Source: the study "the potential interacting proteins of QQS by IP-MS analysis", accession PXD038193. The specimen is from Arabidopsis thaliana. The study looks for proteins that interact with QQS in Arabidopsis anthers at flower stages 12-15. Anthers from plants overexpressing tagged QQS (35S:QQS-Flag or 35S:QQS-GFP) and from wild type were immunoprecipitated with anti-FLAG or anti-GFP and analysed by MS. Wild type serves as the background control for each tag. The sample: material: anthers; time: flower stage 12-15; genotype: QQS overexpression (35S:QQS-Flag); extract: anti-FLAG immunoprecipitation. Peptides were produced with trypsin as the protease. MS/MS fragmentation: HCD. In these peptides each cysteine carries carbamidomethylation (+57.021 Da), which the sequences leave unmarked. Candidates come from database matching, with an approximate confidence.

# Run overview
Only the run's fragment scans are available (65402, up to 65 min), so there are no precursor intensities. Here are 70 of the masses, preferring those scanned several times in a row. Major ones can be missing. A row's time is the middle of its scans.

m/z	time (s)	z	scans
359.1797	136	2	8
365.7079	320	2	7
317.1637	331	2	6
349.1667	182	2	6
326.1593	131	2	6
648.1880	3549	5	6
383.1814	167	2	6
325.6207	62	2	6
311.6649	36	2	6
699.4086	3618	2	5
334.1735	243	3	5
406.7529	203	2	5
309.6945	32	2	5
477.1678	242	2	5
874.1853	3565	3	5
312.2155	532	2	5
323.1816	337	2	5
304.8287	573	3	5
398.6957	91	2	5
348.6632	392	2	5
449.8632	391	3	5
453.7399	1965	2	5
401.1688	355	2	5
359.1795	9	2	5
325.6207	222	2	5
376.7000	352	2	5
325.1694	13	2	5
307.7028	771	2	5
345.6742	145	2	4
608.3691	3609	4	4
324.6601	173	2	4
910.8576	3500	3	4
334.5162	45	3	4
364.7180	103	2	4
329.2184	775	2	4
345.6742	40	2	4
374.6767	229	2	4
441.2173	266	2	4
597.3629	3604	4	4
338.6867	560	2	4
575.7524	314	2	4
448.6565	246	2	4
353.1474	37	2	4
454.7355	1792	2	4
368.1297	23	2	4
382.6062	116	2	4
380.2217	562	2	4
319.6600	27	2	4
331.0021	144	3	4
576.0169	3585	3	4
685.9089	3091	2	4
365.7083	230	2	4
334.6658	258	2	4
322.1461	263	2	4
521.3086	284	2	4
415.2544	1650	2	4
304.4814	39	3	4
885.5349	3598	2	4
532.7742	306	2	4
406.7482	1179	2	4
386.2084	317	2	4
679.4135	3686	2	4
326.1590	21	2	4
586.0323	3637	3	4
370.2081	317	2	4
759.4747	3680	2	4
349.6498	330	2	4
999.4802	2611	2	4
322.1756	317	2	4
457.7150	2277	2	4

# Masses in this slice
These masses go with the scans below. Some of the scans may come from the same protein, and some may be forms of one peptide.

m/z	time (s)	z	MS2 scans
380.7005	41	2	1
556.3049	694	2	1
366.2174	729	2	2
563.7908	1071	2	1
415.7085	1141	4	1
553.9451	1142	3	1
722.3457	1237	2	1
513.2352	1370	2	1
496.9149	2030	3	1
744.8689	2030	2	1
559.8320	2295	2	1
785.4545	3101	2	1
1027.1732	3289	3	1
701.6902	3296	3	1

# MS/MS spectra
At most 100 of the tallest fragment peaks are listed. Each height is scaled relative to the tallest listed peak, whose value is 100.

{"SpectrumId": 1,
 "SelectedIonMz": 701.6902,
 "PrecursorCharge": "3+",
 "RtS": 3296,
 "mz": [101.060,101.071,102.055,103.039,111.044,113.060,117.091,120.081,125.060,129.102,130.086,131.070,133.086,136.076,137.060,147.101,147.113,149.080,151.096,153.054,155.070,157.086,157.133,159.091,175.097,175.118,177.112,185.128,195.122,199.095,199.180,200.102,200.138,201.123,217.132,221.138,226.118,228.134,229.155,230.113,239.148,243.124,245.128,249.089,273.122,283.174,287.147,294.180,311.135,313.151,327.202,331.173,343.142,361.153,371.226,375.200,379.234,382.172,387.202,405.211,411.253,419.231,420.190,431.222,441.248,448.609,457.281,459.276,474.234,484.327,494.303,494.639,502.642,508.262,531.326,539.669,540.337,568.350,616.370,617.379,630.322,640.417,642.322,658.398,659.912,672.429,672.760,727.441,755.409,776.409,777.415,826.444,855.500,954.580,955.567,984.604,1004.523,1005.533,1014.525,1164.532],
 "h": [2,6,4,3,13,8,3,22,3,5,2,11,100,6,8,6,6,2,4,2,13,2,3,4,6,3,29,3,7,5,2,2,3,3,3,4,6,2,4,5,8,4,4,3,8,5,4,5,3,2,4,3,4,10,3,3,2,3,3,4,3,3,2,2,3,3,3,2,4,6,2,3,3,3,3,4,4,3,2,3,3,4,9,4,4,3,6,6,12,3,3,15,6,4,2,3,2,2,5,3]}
Peak annotations:
y1+	147.11
y2+	294.18
y3+	441.25
y5+	642.32
y6+	755.41
y7+	826.44
b4+	405.21
b6+	630.32
b11+	1164.53
y1-H2O+	129.10
y1-NH3+	130.09
y5-NH3++	313.15
b4-H2O+	387.20
immonium Q	101.07
immonium E	102.06
immonium F	120.08
Leading candidate: FGISPQSFEGNIALSNFFK (firm, 99%)

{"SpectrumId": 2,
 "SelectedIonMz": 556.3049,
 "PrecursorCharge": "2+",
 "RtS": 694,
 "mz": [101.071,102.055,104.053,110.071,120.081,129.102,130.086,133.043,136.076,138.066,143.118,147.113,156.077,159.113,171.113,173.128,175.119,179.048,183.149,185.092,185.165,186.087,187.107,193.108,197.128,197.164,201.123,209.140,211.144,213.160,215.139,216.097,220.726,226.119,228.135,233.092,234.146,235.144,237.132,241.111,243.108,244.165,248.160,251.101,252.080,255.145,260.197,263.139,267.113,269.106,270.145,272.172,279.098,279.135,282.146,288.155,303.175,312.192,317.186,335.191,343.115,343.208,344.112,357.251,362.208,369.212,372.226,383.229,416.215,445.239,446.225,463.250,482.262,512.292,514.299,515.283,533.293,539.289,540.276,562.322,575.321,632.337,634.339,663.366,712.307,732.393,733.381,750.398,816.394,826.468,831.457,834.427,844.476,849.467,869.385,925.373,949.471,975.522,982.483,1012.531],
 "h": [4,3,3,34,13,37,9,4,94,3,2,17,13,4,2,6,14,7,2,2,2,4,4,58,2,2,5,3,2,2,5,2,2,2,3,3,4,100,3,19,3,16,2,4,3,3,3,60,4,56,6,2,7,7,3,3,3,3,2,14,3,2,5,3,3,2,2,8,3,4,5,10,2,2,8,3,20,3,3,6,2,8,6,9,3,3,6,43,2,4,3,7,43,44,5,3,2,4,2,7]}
Peak annotations:
y1+	147.11
y2+	248.16
y3+	335.19
y4+	463.25
y5+	562.32
y6+	663.37
y7+	750.40
y8+	849.47
y9+	1012.53
b2+	263.14
b3+	362.21
y1-H2O+	129.10
y1-NH3+	130.09
y4-H2O+	445.24
y4-NH3+	446.23
y7-H2O+	732.39
y8-H2O+	831.46
a2+	235.14
internal VS-CO	159.11
internal TV-CO	173.13
internal VS	187.11
internal TV	201.12
internal QS	216.10
internal VQ	228.14
internal VST-H2O	270.15
internal VST	288.16
internal STVQ	416.22
immonium Q	101.07
immonium Y	136.08
Leading candidate: VYVSTVQSTK (firm, 99%)

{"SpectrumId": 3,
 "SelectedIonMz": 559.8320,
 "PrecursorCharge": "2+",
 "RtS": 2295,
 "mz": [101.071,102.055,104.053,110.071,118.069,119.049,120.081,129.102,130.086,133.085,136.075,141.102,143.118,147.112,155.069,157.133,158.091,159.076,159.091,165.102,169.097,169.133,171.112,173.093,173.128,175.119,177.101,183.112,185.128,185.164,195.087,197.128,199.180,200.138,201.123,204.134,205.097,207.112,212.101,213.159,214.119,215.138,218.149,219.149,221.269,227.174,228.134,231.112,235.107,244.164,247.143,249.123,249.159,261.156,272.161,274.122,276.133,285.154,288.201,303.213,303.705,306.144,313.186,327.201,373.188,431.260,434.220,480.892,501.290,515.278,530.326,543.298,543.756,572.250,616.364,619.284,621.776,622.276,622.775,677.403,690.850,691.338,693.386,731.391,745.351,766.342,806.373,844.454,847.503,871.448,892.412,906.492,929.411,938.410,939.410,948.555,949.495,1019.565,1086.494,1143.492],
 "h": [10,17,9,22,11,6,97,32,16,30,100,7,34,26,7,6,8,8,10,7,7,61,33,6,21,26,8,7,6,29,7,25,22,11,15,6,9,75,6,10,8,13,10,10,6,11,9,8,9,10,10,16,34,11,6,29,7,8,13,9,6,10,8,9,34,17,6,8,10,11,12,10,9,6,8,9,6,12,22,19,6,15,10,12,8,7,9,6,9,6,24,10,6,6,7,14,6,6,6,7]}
Peak annotations:
y1+	147.11
y2+	261.16
y4+	431.26
y5+	530.33
y6+	677.40
y8+	847.50
y9+	948.56
b2+	171.11
b3+	272.16
y1-H2O+	129.10
y1-NH3+	130.09
y10-H2O++	501.29
a2+	143.12
a3+	244.16
internal GLN	285.15
immonium F	120.08
Leading candidate: VATGLFVGLNK (firm, 99%)

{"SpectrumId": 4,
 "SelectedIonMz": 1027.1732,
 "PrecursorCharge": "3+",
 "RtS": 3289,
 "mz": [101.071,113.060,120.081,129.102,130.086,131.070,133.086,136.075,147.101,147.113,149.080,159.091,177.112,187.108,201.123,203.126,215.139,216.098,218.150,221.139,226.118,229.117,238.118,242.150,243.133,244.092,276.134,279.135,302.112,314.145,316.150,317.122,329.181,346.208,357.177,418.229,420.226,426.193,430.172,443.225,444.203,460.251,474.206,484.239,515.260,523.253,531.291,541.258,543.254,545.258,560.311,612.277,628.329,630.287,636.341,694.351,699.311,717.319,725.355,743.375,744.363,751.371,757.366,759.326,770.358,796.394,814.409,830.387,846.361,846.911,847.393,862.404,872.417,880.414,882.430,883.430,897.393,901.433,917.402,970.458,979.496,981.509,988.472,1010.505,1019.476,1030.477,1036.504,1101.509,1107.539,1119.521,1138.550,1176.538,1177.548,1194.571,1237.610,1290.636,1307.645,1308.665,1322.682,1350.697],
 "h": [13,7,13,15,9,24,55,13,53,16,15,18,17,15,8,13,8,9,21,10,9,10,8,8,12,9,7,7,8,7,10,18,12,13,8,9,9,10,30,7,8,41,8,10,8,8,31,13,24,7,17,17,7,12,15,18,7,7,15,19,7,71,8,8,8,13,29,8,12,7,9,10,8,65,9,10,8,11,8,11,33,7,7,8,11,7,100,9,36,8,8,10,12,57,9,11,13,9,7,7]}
Peak annotations:
y1+	147.11
y2+	218.15
y3+	346.21
y4+	460.25
y5+	531.29
y6+	694.35
y7+	751.37
y8+	880.41
y10+	1036.50
y11+	1107.54
y12+	1194.57
y13+	1307.65
b2+	302.11
b3+	430.17
b4+	543.25
b5+	630.29
b6+	743.38
b7+	814.41
b8+	901.43
b9+	988.47
b10+	1119.52
b11+	1176.54
y1-H2O+	129.10
y1-NH3+	130.09
y2-NH3+	201.12
y3-NH3+	329.18
y4-NH3+	443.23
y8-H2O+	862.40
y10-NH3+	1019.48
y12-NH3+	1177.55
y13-NH3+	1290.64
b5-H2O+	612.28
b6-H2O+	725.36
b7-H2O+	796.39
b8-H2O+	883.43
b9-H2O+	970.46
b10-H2O+	1101.51
a4+	515.26
internal SV	187.11
internal EL-CO	215.14
internal SAG	216.10
internal GPA	226.12
internal VE	229.12
internal QL	242.15
internal EL	243.13
internal DQ	244.09
internal ANQ	314.15
internal SVE	316.15
internal DQL	357.18
internal PASVE	484.24
immonium Q	101.07
immonium Y	136.08
immonium W	159.09
Leading candidate: WDQLSLASSMGPASVELLSAGVEGYANQAK (firm, 98%)

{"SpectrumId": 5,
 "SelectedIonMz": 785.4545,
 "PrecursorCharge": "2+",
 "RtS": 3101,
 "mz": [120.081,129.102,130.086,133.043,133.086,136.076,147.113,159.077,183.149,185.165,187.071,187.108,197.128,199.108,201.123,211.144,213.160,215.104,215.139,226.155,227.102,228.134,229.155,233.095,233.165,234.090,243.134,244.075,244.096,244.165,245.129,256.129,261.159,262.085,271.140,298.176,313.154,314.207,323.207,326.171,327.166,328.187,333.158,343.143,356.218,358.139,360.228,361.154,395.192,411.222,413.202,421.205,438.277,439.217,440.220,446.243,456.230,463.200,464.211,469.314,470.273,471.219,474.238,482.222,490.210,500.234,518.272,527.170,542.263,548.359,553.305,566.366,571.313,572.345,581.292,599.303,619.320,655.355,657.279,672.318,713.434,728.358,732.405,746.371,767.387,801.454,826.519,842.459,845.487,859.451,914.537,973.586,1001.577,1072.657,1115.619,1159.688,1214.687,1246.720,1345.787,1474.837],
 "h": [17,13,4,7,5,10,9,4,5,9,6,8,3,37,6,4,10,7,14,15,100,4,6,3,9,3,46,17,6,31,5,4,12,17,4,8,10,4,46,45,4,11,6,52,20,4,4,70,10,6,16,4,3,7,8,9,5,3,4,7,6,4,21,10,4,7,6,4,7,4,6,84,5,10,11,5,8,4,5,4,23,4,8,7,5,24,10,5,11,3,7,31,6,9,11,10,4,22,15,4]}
Peak annotations:
y1+	147.11
y5+	518.27
y6+	619.32
y7+	732.41
y8+	845.49
y10+	1001.58
y11+	1115.62
y12+	1214.69
b2+	243.13
b3+	356.22
y1-H2O+	129.10
y1-NH3+	130.09
y2-NH3+	201.12
a2+	215.14
Leading candidate: LELVNGVILTGGWAK (good, 90%)

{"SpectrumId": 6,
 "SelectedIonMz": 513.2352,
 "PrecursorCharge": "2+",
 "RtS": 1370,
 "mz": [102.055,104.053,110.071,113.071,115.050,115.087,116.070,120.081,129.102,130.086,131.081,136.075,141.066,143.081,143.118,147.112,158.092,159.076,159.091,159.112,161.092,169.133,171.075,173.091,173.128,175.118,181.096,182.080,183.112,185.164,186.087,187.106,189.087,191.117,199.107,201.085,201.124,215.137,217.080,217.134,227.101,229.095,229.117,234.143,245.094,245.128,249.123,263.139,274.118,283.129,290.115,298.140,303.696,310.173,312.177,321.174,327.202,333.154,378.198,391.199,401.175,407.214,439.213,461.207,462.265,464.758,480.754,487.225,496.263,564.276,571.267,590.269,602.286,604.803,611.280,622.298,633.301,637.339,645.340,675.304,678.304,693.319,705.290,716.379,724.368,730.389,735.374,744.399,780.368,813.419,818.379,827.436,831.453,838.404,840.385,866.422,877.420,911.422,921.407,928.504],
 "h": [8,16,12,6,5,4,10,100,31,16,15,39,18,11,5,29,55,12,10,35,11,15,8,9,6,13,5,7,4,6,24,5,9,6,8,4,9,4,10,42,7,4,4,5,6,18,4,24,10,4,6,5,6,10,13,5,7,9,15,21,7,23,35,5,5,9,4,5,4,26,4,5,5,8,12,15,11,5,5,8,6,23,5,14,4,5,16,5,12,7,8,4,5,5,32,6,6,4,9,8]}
Peak annotations:
y1+	147.11
y2+	234.14
y3+	321.17
y4+	378.20
y5+	564.28
y6+	693.32
y7+	840.39
y8+	911.42
b2+	186.09
b3+	333.15
b6+	705.29
y1-H2O+	129.10
y1-NH3+	130.09
y6-H2O+	675.30
a2+	158.09
immonium E	102.06
immonium F	120.08
immonium W	159.09
Leading candidate: NAFEWGSSK (good, 90%)

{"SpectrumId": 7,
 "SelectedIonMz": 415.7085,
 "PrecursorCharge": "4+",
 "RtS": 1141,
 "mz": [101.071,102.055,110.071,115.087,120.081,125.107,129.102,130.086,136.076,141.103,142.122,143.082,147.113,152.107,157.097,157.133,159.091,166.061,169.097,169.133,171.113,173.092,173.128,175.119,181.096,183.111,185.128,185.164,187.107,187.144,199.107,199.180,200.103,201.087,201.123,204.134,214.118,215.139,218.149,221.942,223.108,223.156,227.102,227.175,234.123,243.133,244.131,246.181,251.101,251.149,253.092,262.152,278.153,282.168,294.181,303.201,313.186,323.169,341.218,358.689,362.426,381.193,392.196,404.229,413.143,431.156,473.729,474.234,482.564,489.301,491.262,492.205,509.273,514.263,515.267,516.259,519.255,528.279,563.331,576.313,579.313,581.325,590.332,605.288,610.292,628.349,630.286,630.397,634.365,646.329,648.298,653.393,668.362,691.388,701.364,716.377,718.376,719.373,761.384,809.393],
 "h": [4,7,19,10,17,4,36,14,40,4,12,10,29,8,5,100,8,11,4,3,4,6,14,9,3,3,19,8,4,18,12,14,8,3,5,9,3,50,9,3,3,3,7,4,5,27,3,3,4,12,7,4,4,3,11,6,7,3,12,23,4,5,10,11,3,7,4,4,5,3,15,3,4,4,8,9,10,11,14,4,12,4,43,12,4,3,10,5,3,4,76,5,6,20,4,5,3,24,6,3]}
Peak annotations:
y1+	147.11
y4+	509.27
y5+	646.33
y6+	809.39
y7++	473.73
y10++	610.29
y12+++	482.56
b2+	215.14
y1-H2O+	129.10
y1-NH3+	130.09
y2-NH3+	244.13
y3-NH3++	173.09
y4-H2O+	491.26
b3-H2O+	294.18
a2+	187.14
immonium E	102.06
immonium H	110.07
immonium F	120.08
immonium Y	136.08
y7++ isotope	474.23
Leading candidate: LTPETATHYHFTNK (firm, 99%)

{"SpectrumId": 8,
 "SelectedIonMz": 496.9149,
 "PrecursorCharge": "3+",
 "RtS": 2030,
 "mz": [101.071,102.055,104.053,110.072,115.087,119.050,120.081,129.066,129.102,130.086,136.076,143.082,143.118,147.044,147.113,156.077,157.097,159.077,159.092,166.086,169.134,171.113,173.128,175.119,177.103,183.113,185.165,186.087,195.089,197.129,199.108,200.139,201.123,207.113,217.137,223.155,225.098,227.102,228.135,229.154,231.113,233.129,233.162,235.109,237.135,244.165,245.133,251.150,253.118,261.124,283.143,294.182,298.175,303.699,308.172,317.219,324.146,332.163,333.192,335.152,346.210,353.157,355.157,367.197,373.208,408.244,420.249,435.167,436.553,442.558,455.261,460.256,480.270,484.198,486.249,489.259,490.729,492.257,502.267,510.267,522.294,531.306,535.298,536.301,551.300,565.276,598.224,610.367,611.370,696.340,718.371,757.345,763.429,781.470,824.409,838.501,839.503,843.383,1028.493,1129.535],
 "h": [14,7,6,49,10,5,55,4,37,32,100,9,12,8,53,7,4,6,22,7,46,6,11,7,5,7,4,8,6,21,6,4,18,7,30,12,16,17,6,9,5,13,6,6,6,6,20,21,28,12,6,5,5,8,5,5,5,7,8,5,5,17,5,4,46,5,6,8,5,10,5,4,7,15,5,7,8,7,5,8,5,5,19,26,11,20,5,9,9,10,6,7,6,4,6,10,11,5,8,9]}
Peak annotations:
y1+	147.11
y3+	373.21
y4+	510.27
y5+	696.34
y6+	824.41
y8+	1028.49
y9+	1129.54
y9++	565.28
y11+++	442.56
b2+	261.12
y1-H2O+	129.10
y1-NH3+	130.09
y4-H2O+	492.26
a2+	233.13
internal PVT	298.18
internal PVTGF	502.27
immonium Q	101.07
immonium E	102.06
immonium H	110.07
immonium F	120.08
immonium Y	136.08
immonium W	159.09
Leading candidate: YPVTGFQWHPEK (firm, 99%)
Likely also present: HLGVAGLGGLGHVAVK, charge 3, m/z 495.63; its peaks: b2+ 251.15, b3+ 308.17, y3+ 317.22, b6+ 535.30, y6+ 610.37

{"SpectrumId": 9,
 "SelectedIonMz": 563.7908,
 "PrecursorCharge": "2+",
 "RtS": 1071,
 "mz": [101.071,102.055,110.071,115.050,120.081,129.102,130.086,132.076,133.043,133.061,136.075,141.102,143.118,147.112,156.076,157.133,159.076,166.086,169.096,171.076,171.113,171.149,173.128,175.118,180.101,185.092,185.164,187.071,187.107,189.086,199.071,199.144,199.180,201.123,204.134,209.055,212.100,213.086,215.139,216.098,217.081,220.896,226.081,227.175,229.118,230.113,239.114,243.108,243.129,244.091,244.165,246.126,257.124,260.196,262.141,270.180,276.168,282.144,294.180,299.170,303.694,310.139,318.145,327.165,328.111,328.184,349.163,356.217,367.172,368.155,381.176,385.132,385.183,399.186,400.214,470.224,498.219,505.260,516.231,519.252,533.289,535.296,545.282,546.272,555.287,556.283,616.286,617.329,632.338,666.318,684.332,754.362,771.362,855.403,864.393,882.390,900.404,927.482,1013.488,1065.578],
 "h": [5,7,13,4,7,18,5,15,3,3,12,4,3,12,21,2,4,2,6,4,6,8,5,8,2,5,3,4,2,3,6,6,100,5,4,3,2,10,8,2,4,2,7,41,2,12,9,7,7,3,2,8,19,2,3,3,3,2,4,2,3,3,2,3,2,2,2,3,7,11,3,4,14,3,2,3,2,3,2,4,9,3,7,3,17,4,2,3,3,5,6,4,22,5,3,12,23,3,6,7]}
Peak annotations:
y1+	156.08
y2+	257.12
y3+	385.18
y5+	555.29
y6+	684.33
y7+	771.36
y8+	900.40
y9+	1013.49
b2+	227.18
b3+	356.22
y2-H2O+	239.11
y3-H2O+	367.17
y3-NH3+	368.16
y6-H2O+	666.32
y8-H2O+	882.39
a2+	199.18
internal GI-CO	143.12
internal EG-CO	159.08
internal GI	171.11
internal EG	187.07
internal ES-CO	189.09
internal ES-H2O	199.07
internal QT-H2O	212.10
internal ES	217.08
internal QT	230.11
internal GIQ	299.17
immonium Q	101.07
immonium E	102.06
immonium H	110.07
Leading candidate: LLESEGIQTH (firm, 99%)

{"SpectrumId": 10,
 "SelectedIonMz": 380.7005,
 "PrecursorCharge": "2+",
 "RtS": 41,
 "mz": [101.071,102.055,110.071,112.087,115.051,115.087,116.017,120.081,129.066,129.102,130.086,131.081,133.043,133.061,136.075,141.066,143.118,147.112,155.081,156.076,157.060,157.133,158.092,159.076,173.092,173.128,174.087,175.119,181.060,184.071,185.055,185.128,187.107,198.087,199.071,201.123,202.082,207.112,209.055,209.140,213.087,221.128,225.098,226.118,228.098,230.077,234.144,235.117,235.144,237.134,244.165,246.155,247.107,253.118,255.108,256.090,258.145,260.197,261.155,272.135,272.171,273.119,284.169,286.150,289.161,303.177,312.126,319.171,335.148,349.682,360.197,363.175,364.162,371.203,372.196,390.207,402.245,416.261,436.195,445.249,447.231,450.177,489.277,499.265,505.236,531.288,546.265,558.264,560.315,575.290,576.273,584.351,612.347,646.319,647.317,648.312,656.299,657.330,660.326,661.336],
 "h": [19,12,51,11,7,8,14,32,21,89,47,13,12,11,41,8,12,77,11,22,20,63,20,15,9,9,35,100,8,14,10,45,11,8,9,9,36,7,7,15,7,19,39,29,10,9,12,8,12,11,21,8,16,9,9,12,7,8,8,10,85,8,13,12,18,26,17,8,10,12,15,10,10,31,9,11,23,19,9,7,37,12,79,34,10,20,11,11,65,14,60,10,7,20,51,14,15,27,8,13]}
Peak annotations:
y1+	175.12
y2+	246.16
y3+	303.18
y4+	360.20
y5+	447.23
y6+	576.27
b2+	185.13
y1-NH3+	158.09
y3-NH3+	286.15
y6-H2O+	558.26
a2+	157.13
internal SGG-H2O	184.07
internal SGG	202.08
internal SGGA	273.12
immonium E	102.06
immonium R-NH3	112.09
Leading candidate: LAESGGAR (firm, 99%)

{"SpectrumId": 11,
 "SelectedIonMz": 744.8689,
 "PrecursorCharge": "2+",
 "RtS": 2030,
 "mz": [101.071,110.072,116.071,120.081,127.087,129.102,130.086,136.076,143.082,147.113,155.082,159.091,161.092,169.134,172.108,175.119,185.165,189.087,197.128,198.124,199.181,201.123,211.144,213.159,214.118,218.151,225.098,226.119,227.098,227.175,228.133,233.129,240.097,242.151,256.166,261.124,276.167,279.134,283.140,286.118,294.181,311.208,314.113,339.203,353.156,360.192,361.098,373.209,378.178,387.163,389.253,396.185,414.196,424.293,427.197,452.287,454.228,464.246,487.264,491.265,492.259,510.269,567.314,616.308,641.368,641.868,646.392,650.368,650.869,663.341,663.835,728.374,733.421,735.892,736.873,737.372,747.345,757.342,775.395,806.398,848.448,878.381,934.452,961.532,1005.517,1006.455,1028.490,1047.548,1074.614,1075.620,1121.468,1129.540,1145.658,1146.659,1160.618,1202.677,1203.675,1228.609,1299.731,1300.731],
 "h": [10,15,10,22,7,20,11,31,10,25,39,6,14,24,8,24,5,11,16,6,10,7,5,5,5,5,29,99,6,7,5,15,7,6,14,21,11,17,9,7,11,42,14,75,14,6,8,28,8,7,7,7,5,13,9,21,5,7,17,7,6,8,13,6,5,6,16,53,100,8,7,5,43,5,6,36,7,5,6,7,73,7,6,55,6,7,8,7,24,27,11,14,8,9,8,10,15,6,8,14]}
Same neutral mass as scan 8, in a different charge state and at about the same time. Shared peaks include scan 8's b2+, y1+, y3+, y4+, y8+ and y9+.
Peak annotations:
y1+	147.11
y3+	373.21
y4+	510.27
y8+	1028.49
y9+	1129.54
y10+	1228.61
y11++	663.34
b2+	261.12
b3+	360.19
y1-H2O+	129.10
y1-NH3+	130.09
y4-H2O+	492.26
y6-H2O+	806.40
a2+	233.13
immonium Q	101.07
immonium H	110.07
immonium F	120.08
immonium Y	136.08
immonium W	159.09
Leading candidate: YPVTGFQWHPEK (firm, 99%)

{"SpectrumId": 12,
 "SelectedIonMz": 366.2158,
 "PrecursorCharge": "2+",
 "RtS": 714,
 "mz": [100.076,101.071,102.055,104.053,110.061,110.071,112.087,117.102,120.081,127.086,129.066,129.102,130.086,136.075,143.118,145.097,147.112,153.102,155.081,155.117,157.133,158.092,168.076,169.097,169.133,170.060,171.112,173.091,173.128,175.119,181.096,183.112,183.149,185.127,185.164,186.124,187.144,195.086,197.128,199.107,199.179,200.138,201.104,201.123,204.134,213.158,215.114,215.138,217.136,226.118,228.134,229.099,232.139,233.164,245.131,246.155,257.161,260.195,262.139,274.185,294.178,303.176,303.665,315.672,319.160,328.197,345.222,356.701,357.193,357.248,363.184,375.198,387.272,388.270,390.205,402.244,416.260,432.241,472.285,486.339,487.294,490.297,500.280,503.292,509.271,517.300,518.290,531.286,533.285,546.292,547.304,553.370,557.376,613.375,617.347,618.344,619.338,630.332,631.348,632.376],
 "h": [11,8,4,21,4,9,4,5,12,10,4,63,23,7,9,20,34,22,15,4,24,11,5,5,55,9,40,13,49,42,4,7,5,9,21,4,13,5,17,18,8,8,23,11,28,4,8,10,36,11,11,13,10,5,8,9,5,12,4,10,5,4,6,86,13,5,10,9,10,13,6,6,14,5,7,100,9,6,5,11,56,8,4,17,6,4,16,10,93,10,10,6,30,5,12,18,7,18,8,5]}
Peak annotations:
y1+	175.12
y2+	274.19
y3+	345.22
y4+	416.26
y5+	487.29
y6+	618.34
b2+	245.13
y1-NH3+	158.09
y2-NH3+	257.16
y3-NH3+	328.20
a2+	217.14
immonium M	104.05
immonium R-NH3	112.09
Leading candidate: LMAAAVR (good, 90%)

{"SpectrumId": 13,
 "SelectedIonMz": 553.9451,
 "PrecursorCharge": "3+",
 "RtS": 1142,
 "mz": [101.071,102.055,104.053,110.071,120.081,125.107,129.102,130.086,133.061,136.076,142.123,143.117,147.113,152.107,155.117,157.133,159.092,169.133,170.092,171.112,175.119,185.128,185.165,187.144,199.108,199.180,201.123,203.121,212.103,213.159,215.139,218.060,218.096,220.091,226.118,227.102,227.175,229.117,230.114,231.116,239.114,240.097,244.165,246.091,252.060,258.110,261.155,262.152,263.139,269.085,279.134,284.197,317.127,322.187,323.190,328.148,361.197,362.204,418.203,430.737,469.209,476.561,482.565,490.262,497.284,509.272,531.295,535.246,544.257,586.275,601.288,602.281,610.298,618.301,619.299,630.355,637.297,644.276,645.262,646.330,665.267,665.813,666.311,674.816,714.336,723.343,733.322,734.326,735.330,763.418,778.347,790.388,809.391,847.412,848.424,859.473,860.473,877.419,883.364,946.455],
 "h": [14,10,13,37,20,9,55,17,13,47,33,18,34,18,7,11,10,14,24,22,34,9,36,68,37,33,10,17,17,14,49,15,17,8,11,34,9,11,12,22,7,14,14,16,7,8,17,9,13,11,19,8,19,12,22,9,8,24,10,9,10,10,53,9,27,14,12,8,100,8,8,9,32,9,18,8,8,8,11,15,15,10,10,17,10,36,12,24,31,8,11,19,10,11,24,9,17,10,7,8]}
Same neutral mass as scan 7, at another charge and at about the same time. Shared peaks include that scan's b2+, y1+, y4+, y5+, y6+, y10++ and y12+++.
Peak annotations:
y1+	147.11
y2+	261.16
y3+	362.20
y4+	509.27
y5+	646.33
y6+	809.39
y7+	946.46
y10++	610.30
y11++	674.82
y12++	723.34
y12+++	482.57
b2+	215.14
y1-H2O+	129.10
y1-NH3+	130.09
y10-H2O++	601.29
y11-H2O++	665.81
y12-H2O++	714.34
a2+	187.14
a3+	284.20
internal TPE	328.15
internal PETATH	637.30
immonium E	102.06
immonium H	110.07
immonium F	120.08
immonium Y	136.08
y11-H2O++ isotope	666.31
Leading candidate: LTPETATHYHFTNK (firm, 99%)

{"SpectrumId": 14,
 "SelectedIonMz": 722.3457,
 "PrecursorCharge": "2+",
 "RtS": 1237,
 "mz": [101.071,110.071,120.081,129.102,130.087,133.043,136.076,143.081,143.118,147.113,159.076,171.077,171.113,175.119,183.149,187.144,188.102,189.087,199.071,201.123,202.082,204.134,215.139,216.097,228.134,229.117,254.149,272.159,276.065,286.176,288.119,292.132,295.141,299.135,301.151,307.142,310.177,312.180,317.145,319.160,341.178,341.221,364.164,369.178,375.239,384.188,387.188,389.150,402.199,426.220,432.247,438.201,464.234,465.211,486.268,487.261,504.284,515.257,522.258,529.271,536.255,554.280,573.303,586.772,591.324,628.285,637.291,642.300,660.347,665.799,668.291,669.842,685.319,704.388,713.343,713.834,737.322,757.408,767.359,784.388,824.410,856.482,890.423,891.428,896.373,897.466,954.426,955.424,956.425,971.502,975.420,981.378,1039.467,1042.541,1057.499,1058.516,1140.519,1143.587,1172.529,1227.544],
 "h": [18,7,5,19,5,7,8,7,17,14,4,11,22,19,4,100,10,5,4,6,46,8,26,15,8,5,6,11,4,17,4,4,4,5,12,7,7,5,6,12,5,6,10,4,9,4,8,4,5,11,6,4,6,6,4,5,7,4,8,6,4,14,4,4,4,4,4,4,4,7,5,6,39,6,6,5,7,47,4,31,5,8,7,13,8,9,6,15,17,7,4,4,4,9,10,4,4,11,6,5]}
Peak annotations:
y1+	175.12
y2+	312.18
y3+	426.22
y4+	554.28
y5+	685.32
y6+	784.39
y7+	897.47
y8+	1057.50
y9+	1172.53
y9++	586.77
y10++	637.29
y11++	665.80
b2+	171.11
b3+	272.16
b4+	387.19
y5-NH3+	668.29
y6-NH3+	767.36
y6-NH3++	384.19
y10-H2O++	628.29
b3-H2O+	254.15
b4-H2O+	369.18
b6-H2O+	642.30
a2+	143.12
p-H2O++	713.34
p-NH3++	713.83
internal DCL	389.15
immonium Q	101.07
immonium H	110.07
immonium C(cam)	133.04
Leading candidate: LGTDCLVMQNHR (firm, 99%)

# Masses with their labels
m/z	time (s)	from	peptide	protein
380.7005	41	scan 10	LAESGGAR	GGH2
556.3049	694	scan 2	VYVSTVQSTK	GGH2
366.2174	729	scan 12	LMAAAVR	transaldolase (F4IC59)
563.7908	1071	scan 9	LLESEGIQTH	transaldolase (F4IC59)
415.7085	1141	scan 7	LTPETATHYHFTNK	transaldolase (F4IC59)
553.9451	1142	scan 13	LTPETATHYHFTNK	transaldolase (F4IC59)
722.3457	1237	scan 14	LGTDCLVMQNHR	GGH2
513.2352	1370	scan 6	NAFEWGSSK	GGH2
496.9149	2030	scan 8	YPVTGFQWHPEK	GGH2
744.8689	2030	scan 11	YPVTGFQWHPEK	GGH2
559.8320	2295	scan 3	VATGLFVGLNK	RPL36C
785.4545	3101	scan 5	LELVNGVILTGGWAK	GGH2
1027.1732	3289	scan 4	WDQLSLASSMGPASVELLSAGVEGYANQAK	transaldolase (F4IC59)
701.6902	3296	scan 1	FGISPQSFEGNIALSNFFK	GGH2

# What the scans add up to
- Scans 1, 2, 5, 6, 8, 10, 11 and 14: 7 peptides of Gamma-glutamyl hydrolase 2 (GGH2, O65355). These scans cover residues 86-93, 110-124, 208-238 and 250-280 of its 347 residues.
- Scans 4, 7, 9, 12 and 13: 4 peptides of transaldolase (At1g12230, F4IC59). These scans cover residues 236-245, 317-323, 365-378 and 383-412 of its 427 residues.